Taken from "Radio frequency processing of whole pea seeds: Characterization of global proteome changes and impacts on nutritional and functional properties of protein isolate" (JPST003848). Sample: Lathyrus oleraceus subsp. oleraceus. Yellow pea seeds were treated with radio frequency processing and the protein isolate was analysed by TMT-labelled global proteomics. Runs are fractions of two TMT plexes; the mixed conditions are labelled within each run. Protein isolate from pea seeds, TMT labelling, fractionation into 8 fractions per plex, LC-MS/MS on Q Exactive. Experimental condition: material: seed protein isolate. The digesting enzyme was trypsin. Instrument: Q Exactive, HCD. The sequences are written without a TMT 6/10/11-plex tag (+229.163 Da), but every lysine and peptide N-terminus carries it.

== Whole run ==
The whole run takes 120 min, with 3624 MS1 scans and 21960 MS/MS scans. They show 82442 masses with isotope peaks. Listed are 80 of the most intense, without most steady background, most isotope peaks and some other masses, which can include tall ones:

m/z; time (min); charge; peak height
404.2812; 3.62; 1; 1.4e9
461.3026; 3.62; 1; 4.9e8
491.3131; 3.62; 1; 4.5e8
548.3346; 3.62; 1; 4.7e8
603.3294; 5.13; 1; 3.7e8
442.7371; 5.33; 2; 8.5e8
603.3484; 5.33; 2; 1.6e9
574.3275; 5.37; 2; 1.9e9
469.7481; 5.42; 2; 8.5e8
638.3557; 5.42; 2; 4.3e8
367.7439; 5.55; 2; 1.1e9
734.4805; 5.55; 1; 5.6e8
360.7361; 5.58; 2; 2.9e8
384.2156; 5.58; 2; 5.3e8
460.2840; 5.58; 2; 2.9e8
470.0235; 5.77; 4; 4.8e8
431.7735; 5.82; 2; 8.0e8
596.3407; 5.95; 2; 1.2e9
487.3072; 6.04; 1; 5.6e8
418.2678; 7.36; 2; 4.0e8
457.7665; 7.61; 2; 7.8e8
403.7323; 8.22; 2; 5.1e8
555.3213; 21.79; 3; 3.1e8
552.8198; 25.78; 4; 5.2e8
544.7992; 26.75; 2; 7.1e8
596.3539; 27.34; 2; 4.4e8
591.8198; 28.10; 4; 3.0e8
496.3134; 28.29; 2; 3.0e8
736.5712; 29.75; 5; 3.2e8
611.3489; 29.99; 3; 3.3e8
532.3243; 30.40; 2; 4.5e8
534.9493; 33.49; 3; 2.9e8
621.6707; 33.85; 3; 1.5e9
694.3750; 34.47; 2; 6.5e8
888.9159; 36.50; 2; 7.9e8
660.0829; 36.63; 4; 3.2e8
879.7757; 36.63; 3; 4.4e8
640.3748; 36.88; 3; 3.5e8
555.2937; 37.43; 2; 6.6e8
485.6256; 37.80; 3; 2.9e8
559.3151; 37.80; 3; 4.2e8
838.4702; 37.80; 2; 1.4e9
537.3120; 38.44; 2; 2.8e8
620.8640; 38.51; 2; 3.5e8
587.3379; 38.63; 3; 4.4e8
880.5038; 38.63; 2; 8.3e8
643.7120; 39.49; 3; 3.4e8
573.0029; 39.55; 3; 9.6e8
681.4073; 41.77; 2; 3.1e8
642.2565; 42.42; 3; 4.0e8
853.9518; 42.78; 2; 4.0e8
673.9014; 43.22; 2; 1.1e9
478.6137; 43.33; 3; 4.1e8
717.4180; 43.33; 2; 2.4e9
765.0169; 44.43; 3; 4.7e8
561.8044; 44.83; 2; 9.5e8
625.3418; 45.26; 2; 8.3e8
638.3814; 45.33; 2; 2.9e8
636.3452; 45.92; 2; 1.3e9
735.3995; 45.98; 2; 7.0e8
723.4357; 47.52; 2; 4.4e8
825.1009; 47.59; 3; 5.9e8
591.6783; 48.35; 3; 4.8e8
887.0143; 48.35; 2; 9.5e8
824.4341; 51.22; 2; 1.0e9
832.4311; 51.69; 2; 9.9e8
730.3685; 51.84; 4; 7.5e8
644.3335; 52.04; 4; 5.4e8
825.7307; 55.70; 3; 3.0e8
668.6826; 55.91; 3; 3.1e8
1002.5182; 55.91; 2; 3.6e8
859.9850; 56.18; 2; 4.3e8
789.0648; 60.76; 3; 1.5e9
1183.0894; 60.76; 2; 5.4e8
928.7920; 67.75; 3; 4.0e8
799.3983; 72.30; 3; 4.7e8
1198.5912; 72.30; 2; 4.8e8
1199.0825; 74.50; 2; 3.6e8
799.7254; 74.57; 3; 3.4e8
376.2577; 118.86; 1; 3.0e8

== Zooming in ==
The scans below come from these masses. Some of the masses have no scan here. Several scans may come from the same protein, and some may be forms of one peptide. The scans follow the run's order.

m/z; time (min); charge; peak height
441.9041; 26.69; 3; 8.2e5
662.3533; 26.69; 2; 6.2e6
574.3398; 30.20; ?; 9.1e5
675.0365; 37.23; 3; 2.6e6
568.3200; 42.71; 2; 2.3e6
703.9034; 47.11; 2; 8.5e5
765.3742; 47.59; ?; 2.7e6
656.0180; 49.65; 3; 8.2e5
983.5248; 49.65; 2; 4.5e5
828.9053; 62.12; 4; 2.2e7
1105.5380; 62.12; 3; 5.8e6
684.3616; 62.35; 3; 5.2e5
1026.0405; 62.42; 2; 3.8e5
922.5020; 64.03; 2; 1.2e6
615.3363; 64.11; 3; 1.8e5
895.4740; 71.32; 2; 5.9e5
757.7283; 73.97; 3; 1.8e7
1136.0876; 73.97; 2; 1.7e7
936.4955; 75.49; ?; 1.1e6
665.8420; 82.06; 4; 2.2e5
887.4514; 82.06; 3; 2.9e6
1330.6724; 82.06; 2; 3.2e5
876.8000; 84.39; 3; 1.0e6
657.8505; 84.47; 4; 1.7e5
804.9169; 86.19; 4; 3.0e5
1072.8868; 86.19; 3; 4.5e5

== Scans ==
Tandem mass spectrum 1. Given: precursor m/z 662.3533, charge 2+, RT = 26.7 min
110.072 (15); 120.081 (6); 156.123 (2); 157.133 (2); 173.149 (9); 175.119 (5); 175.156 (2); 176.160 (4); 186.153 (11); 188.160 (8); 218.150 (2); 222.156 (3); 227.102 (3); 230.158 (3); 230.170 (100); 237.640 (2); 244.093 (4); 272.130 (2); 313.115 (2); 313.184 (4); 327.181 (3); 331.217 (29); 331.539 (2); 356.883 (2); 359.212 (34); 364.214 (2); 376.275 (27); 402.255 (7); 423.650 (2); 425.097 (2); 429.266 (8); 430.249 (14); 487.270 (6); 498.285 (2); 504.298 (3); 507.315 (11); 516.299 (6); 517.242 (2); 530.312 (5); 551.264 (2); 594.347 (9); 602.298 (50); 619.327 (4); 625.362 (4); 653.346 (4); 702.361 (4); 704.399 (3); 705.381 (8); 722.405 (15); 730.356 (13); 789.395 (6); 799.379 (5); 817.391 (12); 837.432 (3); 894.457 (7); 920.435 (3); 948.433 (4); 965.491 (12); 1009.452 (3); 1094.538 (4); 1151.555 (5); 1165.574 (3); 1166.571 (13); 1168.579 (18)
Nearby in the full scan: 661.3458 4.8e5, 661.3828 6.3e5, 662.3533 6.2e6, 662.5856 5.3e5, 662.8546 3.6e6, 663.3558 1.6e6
Proposed peptides:
#1 EAGDQSMK: secure, 99%
From: 14-3-3 domain-containing protein (KIW84_057614, A0A9D4X6D3)
Identified fragments: y1 (376.275), y2 (507.315), y3 (594.347), y4 (722.405), y5 (837.432), y6 (894.457), y7 (965.491), b1 (359.212), b2 (430.249), b3 (487.270), b4 (602.298), b5 (730.356), b6 (817.391), b7 (948.433), y4-H2O (704.399), y4-NH3 (705.381), b6-H2O (799.379), a1 (331.217), a2 (402.255), a5 (702.361), a6 (789.395), a7 (920.435), p-H2O^2 (653.346), int(DQ) (244.093), whole tag (230.170)

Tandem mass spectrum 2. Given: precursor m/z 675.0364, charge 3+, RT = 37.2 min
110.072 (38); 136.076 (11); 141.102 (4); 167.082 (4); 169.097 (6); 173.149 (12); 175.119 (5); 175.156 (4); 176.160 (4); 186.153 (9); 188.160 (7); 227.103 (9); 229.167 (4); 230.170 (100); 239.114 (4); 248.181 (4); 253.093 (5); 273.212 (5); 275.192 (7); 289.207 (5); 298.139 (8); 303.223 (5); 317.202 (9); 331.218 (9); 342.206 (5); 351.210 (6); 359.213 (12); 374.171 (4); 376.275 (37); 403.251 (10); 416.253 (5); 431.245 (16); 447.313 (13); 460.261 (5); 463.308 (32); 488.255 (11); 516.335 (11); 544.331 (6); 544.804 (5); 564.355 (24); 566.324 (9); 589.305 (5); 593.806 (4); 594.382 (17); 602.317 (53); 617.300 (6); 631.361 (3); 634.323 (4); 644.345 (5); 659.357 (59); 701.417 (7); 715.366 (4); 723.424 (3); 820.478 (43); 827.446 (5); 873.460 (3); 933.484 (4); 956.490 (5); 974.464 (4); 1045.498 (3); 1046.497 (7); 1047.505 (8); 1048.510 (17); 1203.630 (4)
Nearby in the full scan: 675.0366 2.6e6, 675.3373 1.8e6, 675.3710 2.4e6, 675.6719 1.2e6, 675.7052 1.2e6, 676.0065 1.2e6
Proposed peptides:
#1 EEEKNDPEFAK: secure, 99%
From: Phosphoglycerate kinase (KIW84_010284, A0A9D5BBA5)
Identified fragments: y1 (376.275), y2 (447.313), y3 (594.382), y4 (723.424), y5 (820.478), b1 (359.213), b2 (488.255), b3 (617.300), b5^2 (544.804), b6 (1203.630), b6^2 (602.317), b8^2 (715.366), b6-NH3^2 (593.806), a1 (331.218), a2 (460.261), a3 (589.305), int(PEF) (374.171), whole tag (230.170)

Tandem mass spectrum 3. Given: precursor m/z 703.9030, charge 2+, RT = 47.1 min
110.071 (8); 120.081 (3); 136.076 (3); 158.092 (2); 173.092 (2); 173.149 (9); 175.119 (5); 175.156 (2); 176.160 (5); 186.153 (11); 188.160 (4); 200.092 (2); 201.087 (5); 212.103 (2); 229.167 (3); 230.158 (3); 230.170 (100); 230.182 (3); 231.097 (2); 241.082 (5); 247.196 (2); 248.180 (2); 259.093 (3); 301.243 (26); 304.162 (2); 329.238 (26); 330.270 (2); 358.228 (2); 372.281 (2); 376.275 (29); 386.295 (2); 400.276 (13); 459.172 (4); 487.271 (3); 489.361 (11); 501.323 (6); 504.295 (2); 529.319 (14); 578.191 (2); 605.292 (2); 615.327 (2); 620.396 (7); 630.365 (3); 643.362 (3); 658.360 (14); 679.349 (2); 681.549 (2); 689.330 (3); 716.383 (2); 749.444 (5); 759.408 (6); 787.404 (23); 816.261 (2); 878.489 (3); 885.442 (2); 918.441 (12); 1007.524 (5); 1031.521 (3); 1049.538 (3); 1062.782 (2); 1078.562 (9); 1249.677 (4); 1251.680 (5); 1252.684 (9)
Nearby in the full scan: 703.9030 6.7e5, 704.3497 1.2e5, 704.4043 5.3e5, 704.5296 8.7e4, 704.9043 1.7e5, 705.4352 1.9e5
Proposed peptides:
#1 VAEEEMLK: secure, 99%
From: Uncharacterized protein (KIW84_050848, A0A9D4WKU0)
Identified fragments: y1 (376.275), y2 (489.361), y3 (620.396), y4 (749.444), y5 (878.489), y6 (1007.524), y7 (1078.562), b1 (329.238), b2 (400.276), b3 (529.319), b4 (658.360), b5 (787.404), b6 (918.441), b7 (1031.521), a1 (301.243), a2 (372.281), a3 (501.323), a4 (630.365), a5 (759.408), int(AE-CO) (173.092), int(AE) (201.087), int(EE-CO) (231.097), int(EE-H2O) (241.082), int(EE) (259.093), int(AEEE) (459.172), whole tag (230.170)

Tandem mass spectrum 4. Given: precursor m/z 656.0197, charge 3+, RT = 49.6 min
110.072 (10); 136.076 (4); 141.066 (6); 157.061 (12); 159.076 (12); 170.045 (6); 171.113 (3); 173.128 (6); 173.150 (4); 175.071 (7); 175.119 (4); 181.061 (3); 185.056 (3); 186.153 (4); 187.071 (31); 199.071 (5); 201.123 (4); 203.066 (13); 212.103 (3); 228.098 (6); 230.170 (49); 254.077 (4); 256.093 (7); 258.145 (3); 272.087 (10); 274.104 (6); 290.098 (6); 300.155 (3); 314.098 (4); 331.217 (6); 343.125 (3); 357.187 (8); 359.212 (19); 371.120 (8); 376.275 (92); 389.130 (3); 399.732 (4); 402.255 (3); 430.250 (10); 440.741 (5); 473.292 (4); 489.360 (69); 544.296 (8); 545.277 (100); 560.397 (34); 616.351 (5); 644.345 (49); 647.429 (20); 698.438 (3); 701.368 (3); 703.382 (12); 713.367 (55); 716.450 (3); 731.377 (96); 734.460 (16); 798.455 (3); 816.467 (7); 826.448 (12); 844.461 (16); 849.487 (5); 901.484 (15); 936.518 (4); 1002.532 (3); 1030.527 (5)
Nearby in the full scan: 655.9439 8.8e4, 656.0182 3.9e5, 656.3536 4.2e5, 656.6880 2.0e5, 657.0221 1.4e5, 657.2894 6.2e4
Proposed peptides:
#1 EADVSIGESDSSALK: secure, 99%
From: Uncharacterized protein (KIW84_050848, A0A9D4WKU0)
Identified fragments: y1 (376.275), y2 (489.360), y3 (560.397), y4 (647.429), y5 (734.460), y6 (849.487), y7 (936.518), b1 (359.212), b2 (430.250), b3 (545.277), b4 (644.345), b5 (731.377), b6 (844.461), b7 (901.484), b8 (1030.527), y5-H2O (716.450), b5-H2O (713.367), b6-H2O (826.448), a1 (331.217), a2 (402.255), a4 (616.351), a5 (703.382), a6 (816.467), a8 (1002.532), int(SA-H2O) (141.066), int(SS-H2O) (157.061), int(SA) (159.076), int(IG) (171.113), int(SI-CO) (173.128), int(SS) (175.071), int(SD-H2O) (185.056), int(AD) (187.071), int(SI) (201.123), int(SD) (203.066), int(GES-H2O) (256.093), int(SIG) (258.145), int(SDS-H2O) (272.087), int(GES) (274.104), int(SDS) (290.098), int(IGE) (300.155), int(GESD) (389.130), whole tag (230.170)

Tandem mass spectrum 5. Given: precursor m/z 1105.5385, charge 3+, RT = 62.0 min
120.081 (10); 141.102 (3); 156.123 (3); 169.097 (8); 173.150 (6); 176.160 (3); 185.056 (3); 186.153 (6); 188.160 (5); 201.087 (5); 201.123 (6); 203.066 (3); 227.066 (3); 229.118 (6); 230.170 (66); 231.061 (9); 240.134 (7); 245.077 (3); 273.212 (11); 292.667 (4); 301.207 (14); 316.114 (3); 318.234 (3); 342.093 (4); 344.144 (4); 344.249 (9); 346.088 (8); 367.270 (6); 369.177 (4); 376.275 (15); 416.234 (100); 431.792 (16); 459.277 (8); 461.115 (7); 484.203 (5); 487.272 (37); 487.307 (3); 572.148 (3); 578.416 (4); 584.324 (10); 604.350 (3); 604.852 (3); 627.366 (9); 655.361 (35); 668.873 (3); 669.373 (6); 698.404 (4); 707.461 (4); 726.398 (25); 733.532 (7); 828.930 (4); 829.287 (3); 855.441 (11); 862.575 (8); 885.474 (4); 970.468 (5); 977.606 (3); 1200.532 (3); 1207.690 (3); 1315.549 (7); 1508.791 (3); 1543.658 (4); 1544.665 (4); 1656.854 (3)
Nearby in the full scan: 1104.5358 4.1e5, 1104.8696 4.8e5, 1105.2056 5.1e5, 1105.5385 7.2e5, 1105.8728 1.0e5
Proposed peptides:
#1 ADAPAAEDDDDLDLFGDETEDEKK picked at isotope +3: secure, 99%
From: Translation elongation factor EF1B beta/delta subunit guanine nucleotide exchange domain-containing protein (KIW84_020638, A0A9D4Y628)
Identified fragments: y1 (376.275), y2 (733.532), y2^2 (367.270), y3 (862.575), y3^2 (431.792), y4 (977.606), y6 (1207.690), y6^2 (604.350), y7^2 (668.873), y9 (1508.791), b1 (301.207), b2 (416.234), b3 (487.272), b4 (584.324), b5 (655.361), b6 (726.398), b7 (855.441), b8 (970.468), b10 (1200.532), b11 (1315.549), b13 (1543.658), a1 (273.212), a3 (459.277), a5 (627.366), a6 (698.404), int(AP-CO) (141.102), int(AP) (169.097), int(AE) (201.087), int(DL-CO) (201.123), int(DD-CO) (203.066), int(ED-H2O) (227.066), int(DL) (229.118), int(DD) (231.061), int(APA) (240.134), int(ED) (245.077), int(AED) (316.114), int(DDL) (344.144), int(DDD) (346.088), int(PAAE) (369.177), int(DDDD) (461.115), int(PAAED) (484.203), int(EK) (487.307), imm. F (120.081), whole tag (230.170), y6^2 isotope (604.852), y7^2 isotope (669.373), b13 isotope (1544.665)

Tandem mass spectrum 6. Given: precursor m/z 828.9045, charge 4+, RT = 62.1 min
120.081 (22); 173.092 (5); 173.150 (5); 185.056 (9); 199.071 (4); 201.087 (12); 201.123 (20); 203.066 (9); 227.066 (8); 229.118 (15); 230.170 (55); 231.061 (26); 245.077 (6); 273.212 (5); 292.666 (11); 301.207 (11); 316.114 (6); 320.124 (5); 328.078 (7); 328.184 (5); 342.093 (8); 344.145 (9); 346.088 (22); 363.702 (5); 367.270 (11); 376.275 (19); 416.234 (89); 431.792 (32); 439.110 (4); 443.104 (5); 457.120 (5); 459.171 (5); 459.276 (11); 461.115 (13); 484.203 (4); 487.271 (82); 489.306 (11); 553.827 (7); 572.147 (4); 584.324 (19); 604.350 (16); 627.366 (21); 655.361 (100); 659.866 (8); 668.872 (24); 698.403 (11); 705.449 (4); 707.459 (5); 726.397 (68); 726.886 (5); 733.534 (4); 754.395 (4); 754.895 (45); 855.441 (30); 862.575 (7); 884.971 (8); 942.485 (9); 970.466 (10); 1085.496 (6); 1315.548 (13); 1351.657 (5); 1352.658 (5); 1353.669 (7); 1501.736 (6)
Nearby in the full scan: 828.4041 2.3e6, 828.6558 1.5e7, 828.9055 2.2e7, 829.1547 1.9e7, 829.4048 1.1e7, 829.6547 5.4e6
Proposed peptides:
#1 ADAPAAEDDDDLDLFGDETEDEKK picked at isotope +1: secure, 99%
From: Translation elongation factor EF1B beta/delta subunit guanine nucleotide exchange domain-containing protein (KIW84_020638, A0A9D4Y628)
Identified fragments: y1 (376.275), y2 (733.534), y2^2 (367.270), y3 (862.575), y3^2 (431.792), y4^2 (489.306), y5^2 (553.827), y6^2 (604.350), y7^2 (668.872), y9^2 (754.895), y11^2 (884.971), y12^2 (942.485), b1 (301.207), b2 (416.234), b3 (487.271), b4 (584.324), b5 (655.361), b6 (726.397), b7 (855.441), b8 (970.466), b9 (1085.496), b11 (1315.548), y7-H2O^2 (659.866), a1 (273.212), a3 (459.276), a5 (627.366), a6 (698.403), int(AE-CO) (173.092), int(AE) (201.087), int(DL-CO) (201.123), int(DD-CO) (203.066), int(ED-H2O) (227.066), int(DL) (229.118), int(DD) (231.061), int(ED) (245.077), int(AED) (316.114), int(FGD) (320.124), int(DDL) (344.145), int(DDD) (346.088), int(DDDL) (459.171), int(DDDD) (461.115), int(PAAED) (484.203), imm. F (120.081), whole tag (230.170)

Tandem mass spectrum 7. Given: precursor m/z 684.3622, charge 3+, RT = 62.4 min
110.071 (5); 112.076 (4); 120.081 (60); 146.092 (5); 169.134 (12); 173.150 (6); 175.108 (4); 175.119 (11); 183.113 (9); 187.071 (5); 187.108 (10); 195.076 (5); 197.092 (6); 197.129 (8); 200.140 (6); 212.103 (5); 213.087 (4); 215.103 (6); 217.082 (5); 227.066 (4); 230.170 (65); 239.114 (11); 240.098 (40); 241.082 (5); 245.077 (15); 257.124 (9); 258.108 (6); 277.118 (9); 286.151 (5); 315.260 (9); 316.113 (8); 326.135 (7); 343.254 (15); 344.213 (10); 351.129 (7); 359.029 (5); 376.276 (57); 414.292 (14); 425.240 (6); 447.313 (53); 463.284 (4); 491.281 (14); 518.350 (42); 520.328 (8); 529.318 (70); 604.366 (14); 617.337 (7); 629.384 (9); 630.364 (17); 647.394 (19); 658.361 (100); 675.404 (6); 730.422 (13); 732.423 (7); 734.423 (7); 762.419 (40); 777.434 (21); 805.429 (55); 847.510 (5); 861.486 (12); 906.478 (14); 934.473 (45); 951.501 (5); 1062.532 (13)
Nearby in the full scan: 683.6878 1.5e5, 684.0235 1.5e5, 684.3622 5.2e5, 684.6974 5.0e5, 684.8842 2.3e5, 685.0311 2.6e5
Proposed peptides:
#1 LADEFEQQVDEAAK: secure, 99%
From: Alanine--tRNA ligase (KIW84_074006, A0A9D4VSK7)
Identified fragments: y1 (376.276), y2 (447.313), y3 (518.350), y4 (647.394), y5 (762.419), y6 (861.486), b1 (343.254), b2 (414.292), b3 (529.318), b4 (658.361), b5 (805.429), b6 (934.473), b7 (1062.532), y4-H2O (629.384), y4-NH3 (630.364), a1 (315.260), a5 (777.434), a6 (906.478), int(AD) (187.071), int(VD-CO) (187.108), int(VD) (215.103), int(DE-CO) (217.082), int(DE-H2O) (227.066), int(EQ-H2O) (240.098), int(DE) (245.077), int(QQ) (257.124), int(EQ) (258.108), int(EF) (277.118), int(ADE) (316.113), imm. F (120.081), whole tag (230.170)

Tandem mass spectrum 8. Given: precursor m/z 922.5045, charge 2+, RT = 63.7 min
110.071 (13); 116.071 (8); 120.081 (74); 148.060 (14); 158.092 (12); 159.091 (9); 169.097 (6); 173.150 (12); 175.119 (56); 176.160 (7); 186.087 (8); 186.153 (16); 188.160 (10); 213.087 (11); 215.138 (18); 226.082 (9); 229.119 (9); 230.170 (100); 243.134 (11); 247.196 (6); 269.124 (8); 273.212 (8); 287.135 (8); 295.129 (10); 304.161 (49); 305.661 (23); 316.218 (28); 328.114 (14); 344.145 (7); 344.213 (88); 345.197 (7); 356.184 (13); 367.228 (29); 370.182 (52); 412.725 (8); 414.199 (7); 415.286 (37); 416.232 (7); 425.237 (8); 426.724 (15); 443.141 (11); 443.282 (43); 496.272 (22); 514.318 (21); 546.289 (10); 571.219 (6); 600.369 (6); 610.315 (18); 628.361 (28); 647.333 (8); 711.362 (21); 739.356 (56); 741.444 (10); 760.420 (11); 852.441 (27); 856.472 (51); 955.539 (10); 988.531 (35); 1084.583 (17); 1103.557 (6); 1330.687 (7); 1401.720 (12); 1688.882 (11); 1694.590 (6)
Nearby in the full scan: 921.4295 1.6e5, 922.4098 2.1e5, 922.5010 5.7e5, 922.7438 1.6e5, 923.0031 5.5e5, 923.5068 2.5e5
Proposed peptides:
#1 NVANLDVELTIEER: secure, 99%
From: 14-3-3 domain-containing protein (KIW84_057614, A0A9D4X6D3)
Identified fragments: y1 (175.119), y2 (304.161), y4 (546.289), y5 (647.333), y6 (760.420), y8 (988.531), y9 (1103.557), y11 (1330.687), y12 (1401.720), b1 (344.213), b2 (443.282), b3 (514.318), b4 (628.361), b5 (741.444), b6 (856.472), b7 (955.539), b8 (1084.583), y1-NH3 (158.092), y2-NH3 (287.135), a1 (316.218), a2 (415.286), a4 (600.369), int(AN) (186.087), int(LT) (215.138), int(LD) (229.119), int(EL) (243.134), int(DVE) (344.145), int(ANLD) (414.199), whole tag (230.170)

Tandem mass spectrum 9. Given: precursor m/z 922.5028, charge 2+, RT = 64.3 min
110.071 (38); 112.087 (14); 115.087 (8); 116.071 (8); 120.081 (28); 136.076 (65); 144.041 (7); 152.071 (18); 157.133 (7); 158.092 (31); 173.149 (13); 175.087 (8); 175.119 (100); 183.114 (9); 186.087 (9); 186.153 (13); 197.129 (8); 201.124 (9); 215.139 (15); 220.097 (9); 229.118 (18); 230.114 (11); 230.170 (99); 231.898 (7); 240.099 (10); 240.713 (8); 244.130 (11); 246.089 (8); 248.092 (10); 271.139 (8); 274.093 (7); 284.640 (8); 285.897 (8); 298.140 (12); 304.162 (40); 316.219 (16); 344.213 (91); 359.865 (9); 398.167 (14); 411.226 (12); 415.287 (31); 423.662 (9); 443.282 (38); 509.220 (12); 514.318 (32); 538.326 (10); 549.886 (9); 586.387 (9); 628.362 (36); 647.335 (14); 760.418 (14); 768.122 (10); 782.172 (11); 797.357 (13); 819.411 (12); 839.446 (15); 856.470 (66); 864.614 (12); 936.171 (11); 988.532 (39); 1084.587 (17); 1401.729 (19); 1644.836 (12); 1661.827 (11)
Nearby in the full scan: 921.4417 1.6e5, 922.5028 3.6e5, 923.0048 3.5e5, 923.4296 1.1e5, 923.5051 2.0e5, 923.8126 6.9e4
The same precursor as scan 8. The peaks in common include scan 8's b6, b8, y1, y2, y5, y6, y8 and y12.
Proposed peptides:
#1 NVANLDVELTIEER: secure, 99%
From: 14-3-3 domain-containing protein (KIW84_057614, A0A9D4X6D3)
Identified fragments: y1 (175.119), y2 (304.162), y5 (647.335), y6 (760.418), y8 (988.532), y12 (1401.729), b1 (344.213), b2 (443.282), b3 (514.318), b4 (628.362), b6 (856.470), b8 (1084.587), y1-NH3 (158.092), b6-NH3 (839.446), a1 (316.219), a2 (415.287), int(AN) (186.087), int(LT-H2O) (197.129), int(LD-CO) (201.124), int(LT) (215.139), int(LD) (229.118), imm. R-NH3 (112.087), whole tag (230.170)

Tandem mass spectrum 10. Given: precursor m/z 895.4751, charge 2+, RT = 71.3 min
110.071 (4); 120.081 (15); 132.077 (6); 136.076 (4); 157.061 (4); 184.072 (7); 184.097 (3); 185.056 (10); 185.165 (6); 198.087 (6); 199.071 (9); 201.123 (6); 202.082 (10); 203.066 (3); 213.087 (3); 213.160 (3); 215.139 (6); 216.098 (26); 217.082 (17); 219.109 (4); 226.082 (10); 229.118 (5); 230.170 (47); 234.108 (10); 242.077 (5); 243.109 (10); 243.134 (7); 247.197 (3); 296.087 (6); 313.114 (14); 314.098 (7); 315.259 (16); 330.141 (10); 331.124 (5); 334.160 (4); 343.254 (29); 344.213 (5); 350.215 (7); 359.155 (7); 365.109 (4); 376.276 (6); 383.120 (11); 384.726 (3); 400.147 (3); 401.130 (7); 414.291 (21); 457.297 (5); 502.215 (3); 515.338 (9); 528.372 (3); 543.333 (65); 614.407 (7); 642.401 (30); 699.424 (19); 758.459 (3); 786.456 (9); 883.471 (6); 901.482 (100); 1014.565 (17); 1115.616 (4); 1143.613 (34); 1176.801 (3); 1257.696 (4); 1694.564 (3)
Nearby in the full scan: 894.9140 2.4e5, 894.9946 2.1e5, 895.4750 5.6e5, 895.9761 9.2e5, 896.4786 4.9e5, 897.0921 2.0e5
Proposed peptides:
#1 IAEVGSDIELVSNQS: secure, 99%
From: Phospholipase A-2-activating protein (KIW84_074342, A0A9D4ZXX3)
Identified fragments: y2 (234.108), b1 (343.254), b2 (414.291), b3 (543.333), b4 (642.401), b5 (699.424), b6 (786.456), b7 (901.482), b8 (1014.565), b9 (1143.613), y2-H2O (216.098), y2-NH3 (217.082), y3-H2O (330.141), y3-NH3 (331.124), b7-H2O (883.471), a1 (315.259), a3 (515.338), a4 (614.407), a6 (758.459), a9 (1115.616), int(SN-H2O) (184.072), int(SD-H2O) (185.056), int(LV-CO) (185.165), int(EV-CO) (201.123), int(SN) (202.082), int(SD) (203.066), int(LV) (213.160), int(IE-CO) (215.139), int(EV) (229.118), int(NQ) (243.109), int(IE) (243.134), int(VGSD) (359.155), whole tag (230.170)

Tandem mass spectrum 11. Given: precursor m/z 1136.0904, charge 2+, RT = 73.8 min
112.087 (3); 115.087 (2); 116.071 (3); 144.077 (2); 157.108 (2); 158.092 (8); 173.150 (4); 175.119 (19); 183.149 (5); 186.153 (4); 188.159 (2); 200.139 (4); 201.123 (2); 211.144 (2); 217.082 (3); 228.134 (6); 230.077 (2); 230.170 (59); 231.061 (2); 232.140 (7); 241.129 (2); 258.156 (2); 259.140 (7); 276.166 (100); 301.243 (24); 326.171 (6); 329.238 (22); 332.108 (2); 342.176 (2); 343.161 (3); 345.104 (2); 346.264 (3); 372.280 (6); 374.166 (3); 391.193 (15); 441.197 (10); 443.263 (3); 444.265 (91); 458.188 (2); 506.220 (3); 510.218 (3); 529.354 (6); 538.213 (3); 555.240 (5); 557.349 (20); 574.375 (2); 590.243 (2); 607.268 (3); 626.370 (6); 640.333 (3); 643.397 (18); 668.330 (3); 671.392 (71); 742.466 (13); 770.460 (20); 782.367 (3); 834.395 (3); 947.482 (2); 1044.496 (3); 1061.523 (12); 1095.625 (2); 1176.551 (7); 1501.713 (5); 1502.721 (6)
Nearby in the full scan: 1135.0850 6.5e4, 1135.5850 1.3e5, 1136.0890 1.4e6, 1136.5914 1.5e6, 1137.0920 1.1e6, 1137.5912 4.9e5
Proposed peptides:
#1 VDLNVPLDDNLNITDDTR: secure, 99%
From: Phosphoglycerate kinase (KIW84_010284, A0A9D5BBA5)
Identified fragments: y1 (175.119), y2 (276.166), y3 (391.193), y4 (506.220), y5 (607.268), y7 (834.395), y8 (947.482), y9 (1061.523), y10 (1176.551), y13 (1501.713), b1 (329.238), b2 (444.265), b3 (557.349), b4 (671.392), b5 (770.460), b8 (1095.625), y1-H2O (157.108), y1-NH3 (158.092), y2-H2O (258.156), y2-NH3 (259.140), y3-NH3 (374.166), y5-NH3 (590.243), y9-NH3 (1044.496), a1 (301.243), a3 (529.354), a4 (643.397), a5 (742.466), int(PL-CO) (183.149), int(LN-CO) (200.139), int(PL) (211.144), int(TD) (217.082), int(LN) (228.134), int(DN) (230.077), int(DD) (231.061), int(PLD) (326.171), int(TDD) (332.108), int(NLN) (342.176), int(DLN) (343.161), int(DDN) (345.104), int(PLDD) (441.197), int(LDDN) (458.188), int(PLDDN) (555.240), imm. R-NH3 (112.087), whole tag (230.170), y13 isotope (1502.721)

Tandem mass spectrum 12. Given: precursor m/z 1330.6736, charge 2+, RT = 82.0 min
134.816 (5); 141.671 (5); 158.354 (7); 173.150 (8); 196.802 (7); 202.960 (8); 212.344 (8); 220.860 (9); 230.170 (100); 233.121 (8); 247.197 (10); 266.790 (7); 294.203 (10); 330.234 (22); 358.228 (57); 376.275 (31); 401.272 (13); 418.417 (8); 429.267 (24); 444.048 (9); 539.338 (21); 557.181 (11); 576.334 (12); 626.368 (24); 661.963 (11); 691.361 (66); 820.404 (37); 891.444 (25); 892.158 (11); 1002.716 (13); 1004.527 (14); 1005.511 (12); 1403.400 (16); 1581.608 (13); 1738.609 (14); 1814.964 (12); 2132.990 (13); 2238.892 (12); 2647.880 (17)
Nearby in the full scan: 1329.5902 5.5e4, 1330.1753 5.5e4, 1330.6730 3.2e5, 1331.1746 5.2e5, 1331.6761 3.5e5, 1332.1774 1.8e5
Proposed peptides:
#1 QAFDEAISELDTLNEESYK: secure, 99%
From: 14-3-3 domain-containing protein (KIW84_057614, A0A9D4X6D3)
Identified fragments: y1 (376.275), y2 (539.338), y3 (626.368), b1 (358.228), b2 (429.267), b3 (576.334), b4 (691.361), b5 (820.404), b6 (891.444), b7 (1004.527), a1 (330.234), a2 (401.272), whole tag (230.170)

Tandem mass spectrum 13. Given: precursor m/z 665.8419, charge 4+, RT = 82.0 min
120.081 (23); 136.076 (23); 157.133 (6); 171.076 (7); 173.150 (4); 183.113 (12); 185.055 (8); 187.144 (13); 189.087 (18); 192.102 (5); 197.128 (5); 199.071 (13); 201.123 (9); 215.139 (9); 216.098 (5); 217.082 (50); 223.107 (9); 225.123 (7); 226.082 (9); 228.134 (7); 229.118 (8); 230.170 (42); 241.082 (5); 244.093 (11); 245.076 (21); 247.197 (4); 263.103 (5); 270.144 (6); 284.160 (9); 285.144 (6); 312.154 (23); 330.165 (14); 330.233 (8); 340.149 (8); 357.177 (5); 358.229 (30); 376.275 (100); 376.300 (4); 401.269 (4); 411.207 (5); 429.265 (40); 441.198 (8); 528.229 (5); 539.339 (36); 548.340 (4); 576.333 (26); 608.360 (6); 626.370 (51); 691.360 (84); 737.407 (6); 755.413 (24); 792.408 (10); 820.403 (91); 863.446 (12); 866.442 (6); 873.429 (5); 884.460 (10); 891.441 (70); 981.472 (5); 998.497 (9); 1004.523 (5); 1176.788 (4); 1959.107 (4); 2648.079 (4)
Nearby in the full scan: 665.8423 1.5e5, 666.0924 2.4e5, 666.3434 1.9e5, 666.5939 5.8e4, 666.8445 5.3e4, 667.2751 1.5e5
The same neutral mass as scan 12, at another charge and at about the same time. The peaks in common include scan 12's b3, b4, b5, b6, b7, y1, y2 and y3.
Proposed peptides:
#1 QAFDEAISELDTLNEESYK: secure, 99%
From: 14-3-3 domain-containing protein (KIW84_057614, A0A9D4X6D3)
Identified fragments: y1 (376.275), y2 (539.339), y3 (626.370), y4 (755.413), y5 (884.460), y6 (998.497), b1 (358.229), b2 (429.265), b3 (576.333), b4 (691.360), b5 (820.403), b6 (891.441), b7 (1004.523), y3-H2O (608.360), y4-H2O (737.407), y5-H2O (866.442), y6-NH3 (981.472), b6-H2O (873.429), a1 (330.233), a2 (401.269), a3 (548.340), a5 (792.408), a6 (863.446), int(IS-H2O) (183.113), int(TL-CO) (187.144), int(SE-CO) (189.087), int(TL-H2O) (197.128), int(SE-H2O) (199.071), int(IS) (201.123), int(TL) (215.139), int(NE-CO) (216.098), int(SE) (217.082), int(NE-H2O) (226.082), int(LN) (228.134), int(LD) (229.118), int(NE) (244.093), int(DE) (245.076), int(FD) (263.103), int(ISE-H2O) (312.154), int(ISE) (330.165), int(LNE) (357.177), imm. F (120.081), imm. Y (136.076), whole tag (230.170)

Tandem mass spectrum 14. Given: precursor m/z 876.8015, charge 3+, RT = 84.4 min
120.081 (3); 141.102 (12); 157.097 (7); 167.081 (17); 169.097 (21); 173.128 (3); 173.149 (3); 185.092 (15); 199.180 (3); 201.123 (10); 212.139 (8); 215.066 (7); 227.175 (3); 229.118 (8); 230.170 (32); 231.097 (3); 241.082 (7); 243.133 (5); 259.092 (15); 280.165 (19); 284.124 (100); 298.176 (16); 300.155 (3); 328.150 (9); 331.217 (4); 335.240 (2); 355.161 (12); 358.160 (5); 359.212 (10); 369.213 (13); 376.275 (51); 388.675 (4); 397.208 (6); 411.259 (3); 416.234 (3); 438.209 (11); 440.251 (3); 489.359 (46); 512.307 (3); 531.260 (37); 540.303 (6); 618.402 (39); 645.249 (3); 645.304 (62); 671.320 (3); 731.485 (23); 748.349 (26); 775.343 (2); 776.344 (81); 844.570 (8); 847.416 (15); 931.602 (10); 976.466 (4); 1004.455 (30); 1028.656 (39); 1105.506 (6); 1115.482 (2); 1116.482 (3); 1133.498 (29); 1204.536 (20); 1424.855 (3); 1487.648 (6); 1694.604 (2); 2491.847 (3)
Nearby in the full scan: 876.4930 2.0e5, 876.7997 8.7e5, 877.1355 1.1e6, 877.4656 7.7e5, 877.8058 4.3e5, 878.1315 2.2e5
Proposed peptides:
#1 EGDNMVEEAPADIPSLLELK: secure, 99%
From: 26S proteasome non-ATPase regulatory subunit 12 A, variant 2 (KIW84_071340, A0A9D4ZVW5)
Identified fragments: y1 (376.275), y2 (489.359), y3 (618.402), y4 (731.485), y5 (844.570), y6 (931.602), y7 (1028.656), y11 (1424.855), b1 (359.212), b2 (416.234), b3 (531.260), b4 (645.304), b5 (776.344), b7 (1004.455), b8 (1133.498), b9 (1204.536), b12 (1487.648), b8-H2O (1115.482), a1 (331.217), a5 (748.349), a7 (976.466), a8 (1105.506), int(AP-CO) (141.102), int(PS-CO) (157.097), int(PS-H2O) (167.081), int(AP) (169.097), int(SL-CO) (173.128), int(PS) (185.092), int(LL-CO) (199.180), int(SL) (201.123), int(LL) (227.175), int(VE) (229.118), int(EE-CO) (231.097), int(EE-H2O) (241.082), int(LE) (243.133), int(EE) (259.092), int(IPS-H2O) (280.165), int(PAD) (284.124), int(IPS) (298.176), int(ADI) (300.155), int(APAD) (355.161), int(VEE) (358.160), int(PADI) (397.208), int(IPSL) (411.259), int(PSLLE) (540.303), whole tag (230.170), b8-H2O isotope (1116.482)

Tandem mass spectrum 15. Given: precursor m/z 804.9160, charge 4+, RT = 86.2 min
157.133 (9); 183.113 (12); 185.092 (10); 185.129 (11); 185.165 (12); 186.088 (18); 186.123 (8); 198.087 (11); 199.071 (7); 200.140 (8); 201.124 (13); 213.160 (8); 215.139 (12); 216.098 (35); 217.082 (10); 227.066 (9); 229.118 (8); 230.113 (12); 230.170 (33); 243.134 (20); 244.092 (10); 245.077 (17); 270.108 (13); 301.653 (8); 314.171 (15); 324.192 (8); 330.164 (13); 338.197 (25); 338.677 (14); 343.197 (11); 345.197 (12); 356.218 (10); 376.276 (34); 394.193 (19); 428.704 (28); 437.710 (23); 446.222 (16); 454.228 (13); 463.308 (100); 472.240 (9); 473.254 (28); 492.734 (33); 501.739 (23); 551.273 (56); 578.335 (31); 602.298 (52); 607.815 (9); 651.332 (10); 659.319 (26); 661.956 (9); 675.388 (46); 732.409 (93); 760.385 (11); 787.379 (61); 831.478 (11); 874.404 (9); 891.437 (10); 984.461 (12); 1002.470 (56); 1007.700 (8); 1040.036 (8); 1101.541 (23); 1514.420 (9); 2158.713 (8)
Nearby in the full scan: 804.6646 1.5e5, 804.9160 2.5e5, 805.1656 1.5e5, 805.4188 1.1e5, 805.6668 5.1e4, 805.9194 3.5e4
Proposed peptides:
#1 DQEGQSQVLSAALEIVEDENVGPDSK picked at isotope +1: secure, 98%
From: Phospholipase A-2-activating protein (KIW84_074342, A0A9D4ZXX3)
Identified fragments: y1 (376.276), y2 (463.308), y3 (578.335), y4 (675.388), y4^2 (338.197), y5 (732.409), y6 (831.478), b1 (345.197), b2 (473.254), b3 (602.298), b4 (659.319), b5 (787.379), b6 (874.404), b7 (1002.470), b8 (1101.541), b7-H2O (984.461), int(AL-CO) (157.133), int(LS-H2O) (183.113), int(AL) (185.129), int(VL-CO) (185.165), int(GQ) (186.088), int(QS-H2O) (198.087), int(LS) (201.124), int(VL) (213.160), int(LE-CO) (215.139), int(QS) (216.098), int(ED-CO) (217.082), int(ED-H2O) (227.066), int(VE) (229.118), int(SAA) (230.113), int(LE) (243.134), int(EN) (244.092), int(ED) (245.077), int(GPD) (270.108), int(ALE) (314.171), int(LSAA) (343.197), int(LEI) (356.218), whole tag (230.170)

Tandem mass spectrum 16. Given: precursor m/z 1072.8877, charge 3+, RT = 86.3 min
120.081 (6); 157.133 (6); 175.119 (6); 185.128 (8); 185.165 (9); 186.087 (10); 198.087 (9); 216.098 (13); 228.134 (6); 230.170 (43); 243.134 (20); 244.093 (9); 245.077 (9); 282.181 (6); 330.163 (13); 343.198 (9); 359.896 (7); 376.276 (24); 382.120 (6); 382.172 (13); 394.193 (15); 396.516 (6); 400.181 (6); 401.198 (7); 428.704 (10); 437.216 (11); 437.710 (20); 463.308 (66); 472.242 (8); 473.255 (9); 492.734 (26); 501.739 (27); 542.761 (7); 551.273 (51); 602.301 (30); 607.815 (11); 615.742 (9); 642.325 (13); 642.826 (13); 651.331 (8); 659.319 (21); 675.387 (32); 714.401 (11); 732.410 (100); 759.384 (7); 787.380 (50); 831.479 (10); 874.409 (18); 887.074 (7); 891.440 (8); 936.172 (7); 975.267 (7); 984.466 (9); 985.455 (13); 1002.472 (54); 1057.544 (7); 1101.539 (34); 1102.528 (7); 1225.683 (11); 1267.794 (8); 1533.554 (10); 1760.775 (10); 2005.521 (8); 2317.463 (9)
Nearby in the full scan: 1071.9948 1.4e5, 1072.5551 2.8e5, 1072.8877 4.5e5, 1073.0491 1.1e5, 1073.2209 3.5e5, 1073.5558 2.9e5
Proposed peptides:
#1 DQEGQSQVLSAALEIVEDENVGPDSK picked at isotope +1: probable, 85%
From: Phospholipase A-2-activating protein (KIW84_074342, A0A9D4ZXX3)
Identified fragments: y1 (376.276), y2 (463.308), y4 (675.387), y5 (732.410), y6 (831.479), b2 (473.255), b3 (602.301), b4 (659.319), b5 (787.380), b6 (874.409), b7 (1002.472), b8 (1101.539), y5-H2O (714.401), y8-NH3 (1057.544), b7-H2O (984.466), a5 (759.384), int(AL-CO) (157.133), int(AL) (185.128), int(GQ) (186.087), int(QS-H2O) (198.087), int(QS) (216.098), int(QV) (228.134), int(LE) (243.134), int(EN) (244.093), int(ED) (245.077), int(LSAA) (343.198), int(ENVG) (400.181), whole tag (230.170)

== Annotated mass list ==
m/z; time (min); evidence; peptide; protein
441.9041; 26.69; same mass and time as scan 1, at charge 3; EAGDQSMK; 14-3-3 domain-containing protein (A0A9D4X6D3)
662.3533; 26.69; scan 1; EAGDQSMK; 14-3-3 domain-containing protein (A0A9D4X6D3)
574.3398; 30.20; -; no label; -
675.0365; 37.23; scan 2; EEEKNDPEFAK; Phosphoglycerate kinase (A0A9D5BBA5)
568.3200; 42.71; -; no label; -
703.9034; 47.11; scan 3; VAEEEMLK; Uncharacterized protein (A0A9D4WKU0)
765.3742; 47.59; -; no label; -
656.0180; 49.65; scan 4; EADVSIGESDSSALK; Uncharacterized protein (A0A9D4WKU0)
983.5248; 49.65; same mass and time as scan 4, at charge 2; EADVSIGESDSSALK; Uncharacterized protein (A0A9D4WKU0)
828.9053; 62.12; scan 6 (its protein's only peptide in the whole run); ADAPAAEDDDDLDLFGDETEDEKK picked at isotope +1; Translation elongation factor EF1B beta/delta subunit guanine nucleotide exchange domain-containing protein (A0A9D4Y628) (rests on one peptide)
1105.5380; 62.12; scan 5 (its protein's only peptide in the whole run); ADAPAAEDDDDLDLFGDETEDEKK picked at isotope +3; Translation elongation factor EF1B beta/delta subunit guanine nucleotide exchange domain-containing protein (A0A9D4Y628) (rests on one peptide)
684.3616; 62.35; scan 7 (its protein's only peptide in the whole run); LADEFEQQVDEAAK; Alanine--tRNA ligase (A0A9D4VSK7) (rests on one peptide)
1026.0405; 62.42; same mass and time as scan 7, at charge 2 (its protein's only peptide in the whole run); LADEFEQQVDEAAK; Alanine--tRNA ligase (A0A9D4VSK7) (rests on one peptide)
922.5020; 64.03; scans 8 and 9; NVANLDVELTIEER; 14-3-3 domain-containing protein (A0A9D4X6D3)
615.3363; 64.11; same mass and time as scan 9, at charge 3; NVANLDVELTIEER; 14-3-3 domain-containing protein (A0A9D4X6D3)
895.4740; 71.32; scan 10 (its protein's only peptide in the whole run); IAEVGSDIELVSNQS; Phospholipase A-2-activating protein (A0A9D4ZXX3) (rests on one peptide)
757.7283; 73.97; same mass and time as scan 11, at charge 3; VDLNVPLDDNLNITDDTR; Phosphoglycerate kinase (A0A9D5BBA5)
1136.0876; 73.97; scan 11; VDLNVPLDDNLNITDDTR; Phosphoglycerate kinase (A0A9D5BBA5)
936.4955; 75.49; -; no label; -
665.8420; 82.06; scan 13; QAFDEAISELDTLNEESYK; 14-3-3 domain-containing protein (A0A9D4X6D3)
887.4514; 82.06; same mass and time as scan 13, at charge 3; QAFDEAISELDTLNEESYK; 14-3-3 domain-containing protein (A0A9D4X6D3)
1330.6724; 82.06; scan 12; QAFDEAISELDTLNEESYK; 14-3-3 domain-containing protein (A0A9D4X6D3)
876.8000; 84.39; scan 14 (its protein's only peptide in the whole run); EGDNMVEEAPADIPSLLELK; 26S proteasome non-ATPase regulatory subunit 12 A, variant 2 (A0A9D4ZVW5) (rests on one peptide)
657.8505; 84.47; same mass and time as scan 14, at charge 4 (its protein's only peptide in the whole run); EGDNMVEEAPADIPSLLELK; 26S proteasome non-ATPase regulatory subunit 12 A, variant 2 (A0A9D4ZVW5) (rests on one peptide)
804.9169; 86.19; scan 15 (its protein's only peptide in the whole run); DQEGQSQVLSAALEIVEDENVGPDSK picked at isotope +1; Phospholipase A-2-activating protein (A0A9D4ZXX3) (rests on one peptide)
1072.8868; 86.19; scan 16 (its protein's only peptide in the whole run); DQEGQSQVLSAALEIVEDENVGPDSK picked at isotope +1; Phospholipase A-2-activating protein (A0A9D4ZXX3) (rests on one peptide)

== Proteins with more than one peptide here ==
- Scans 1, 8, 9, 12 and 13: 3 peptides of 14-3-3 domain-containing protein (KIW84_057614, A0A9D4X6D3). These scans cover residues 32-45, 146-153 and 200-218 of its 261 residues.
- Scans 2 and 11: 2 peptides of Phosphoglycerate kinase (KIW84_010284, A0A9D5BBA5). These scans cover residues 118-135 and 220-230 of its 495 residues.
- Scans 3 and 4: 2 peptides of Uncharacterized protein (KIW84_050848, A0A9D4WKU0). These scans cover residues 23-37 and 176-183 of its 438 residues.
- Scans 10, 15 and 16: 2 peptides of Phospholipase A-2-activating protein (KIW84_074342, A0A9D4ZXX3). These scans cover residues 676-701 and 741-755 of its 755 residues.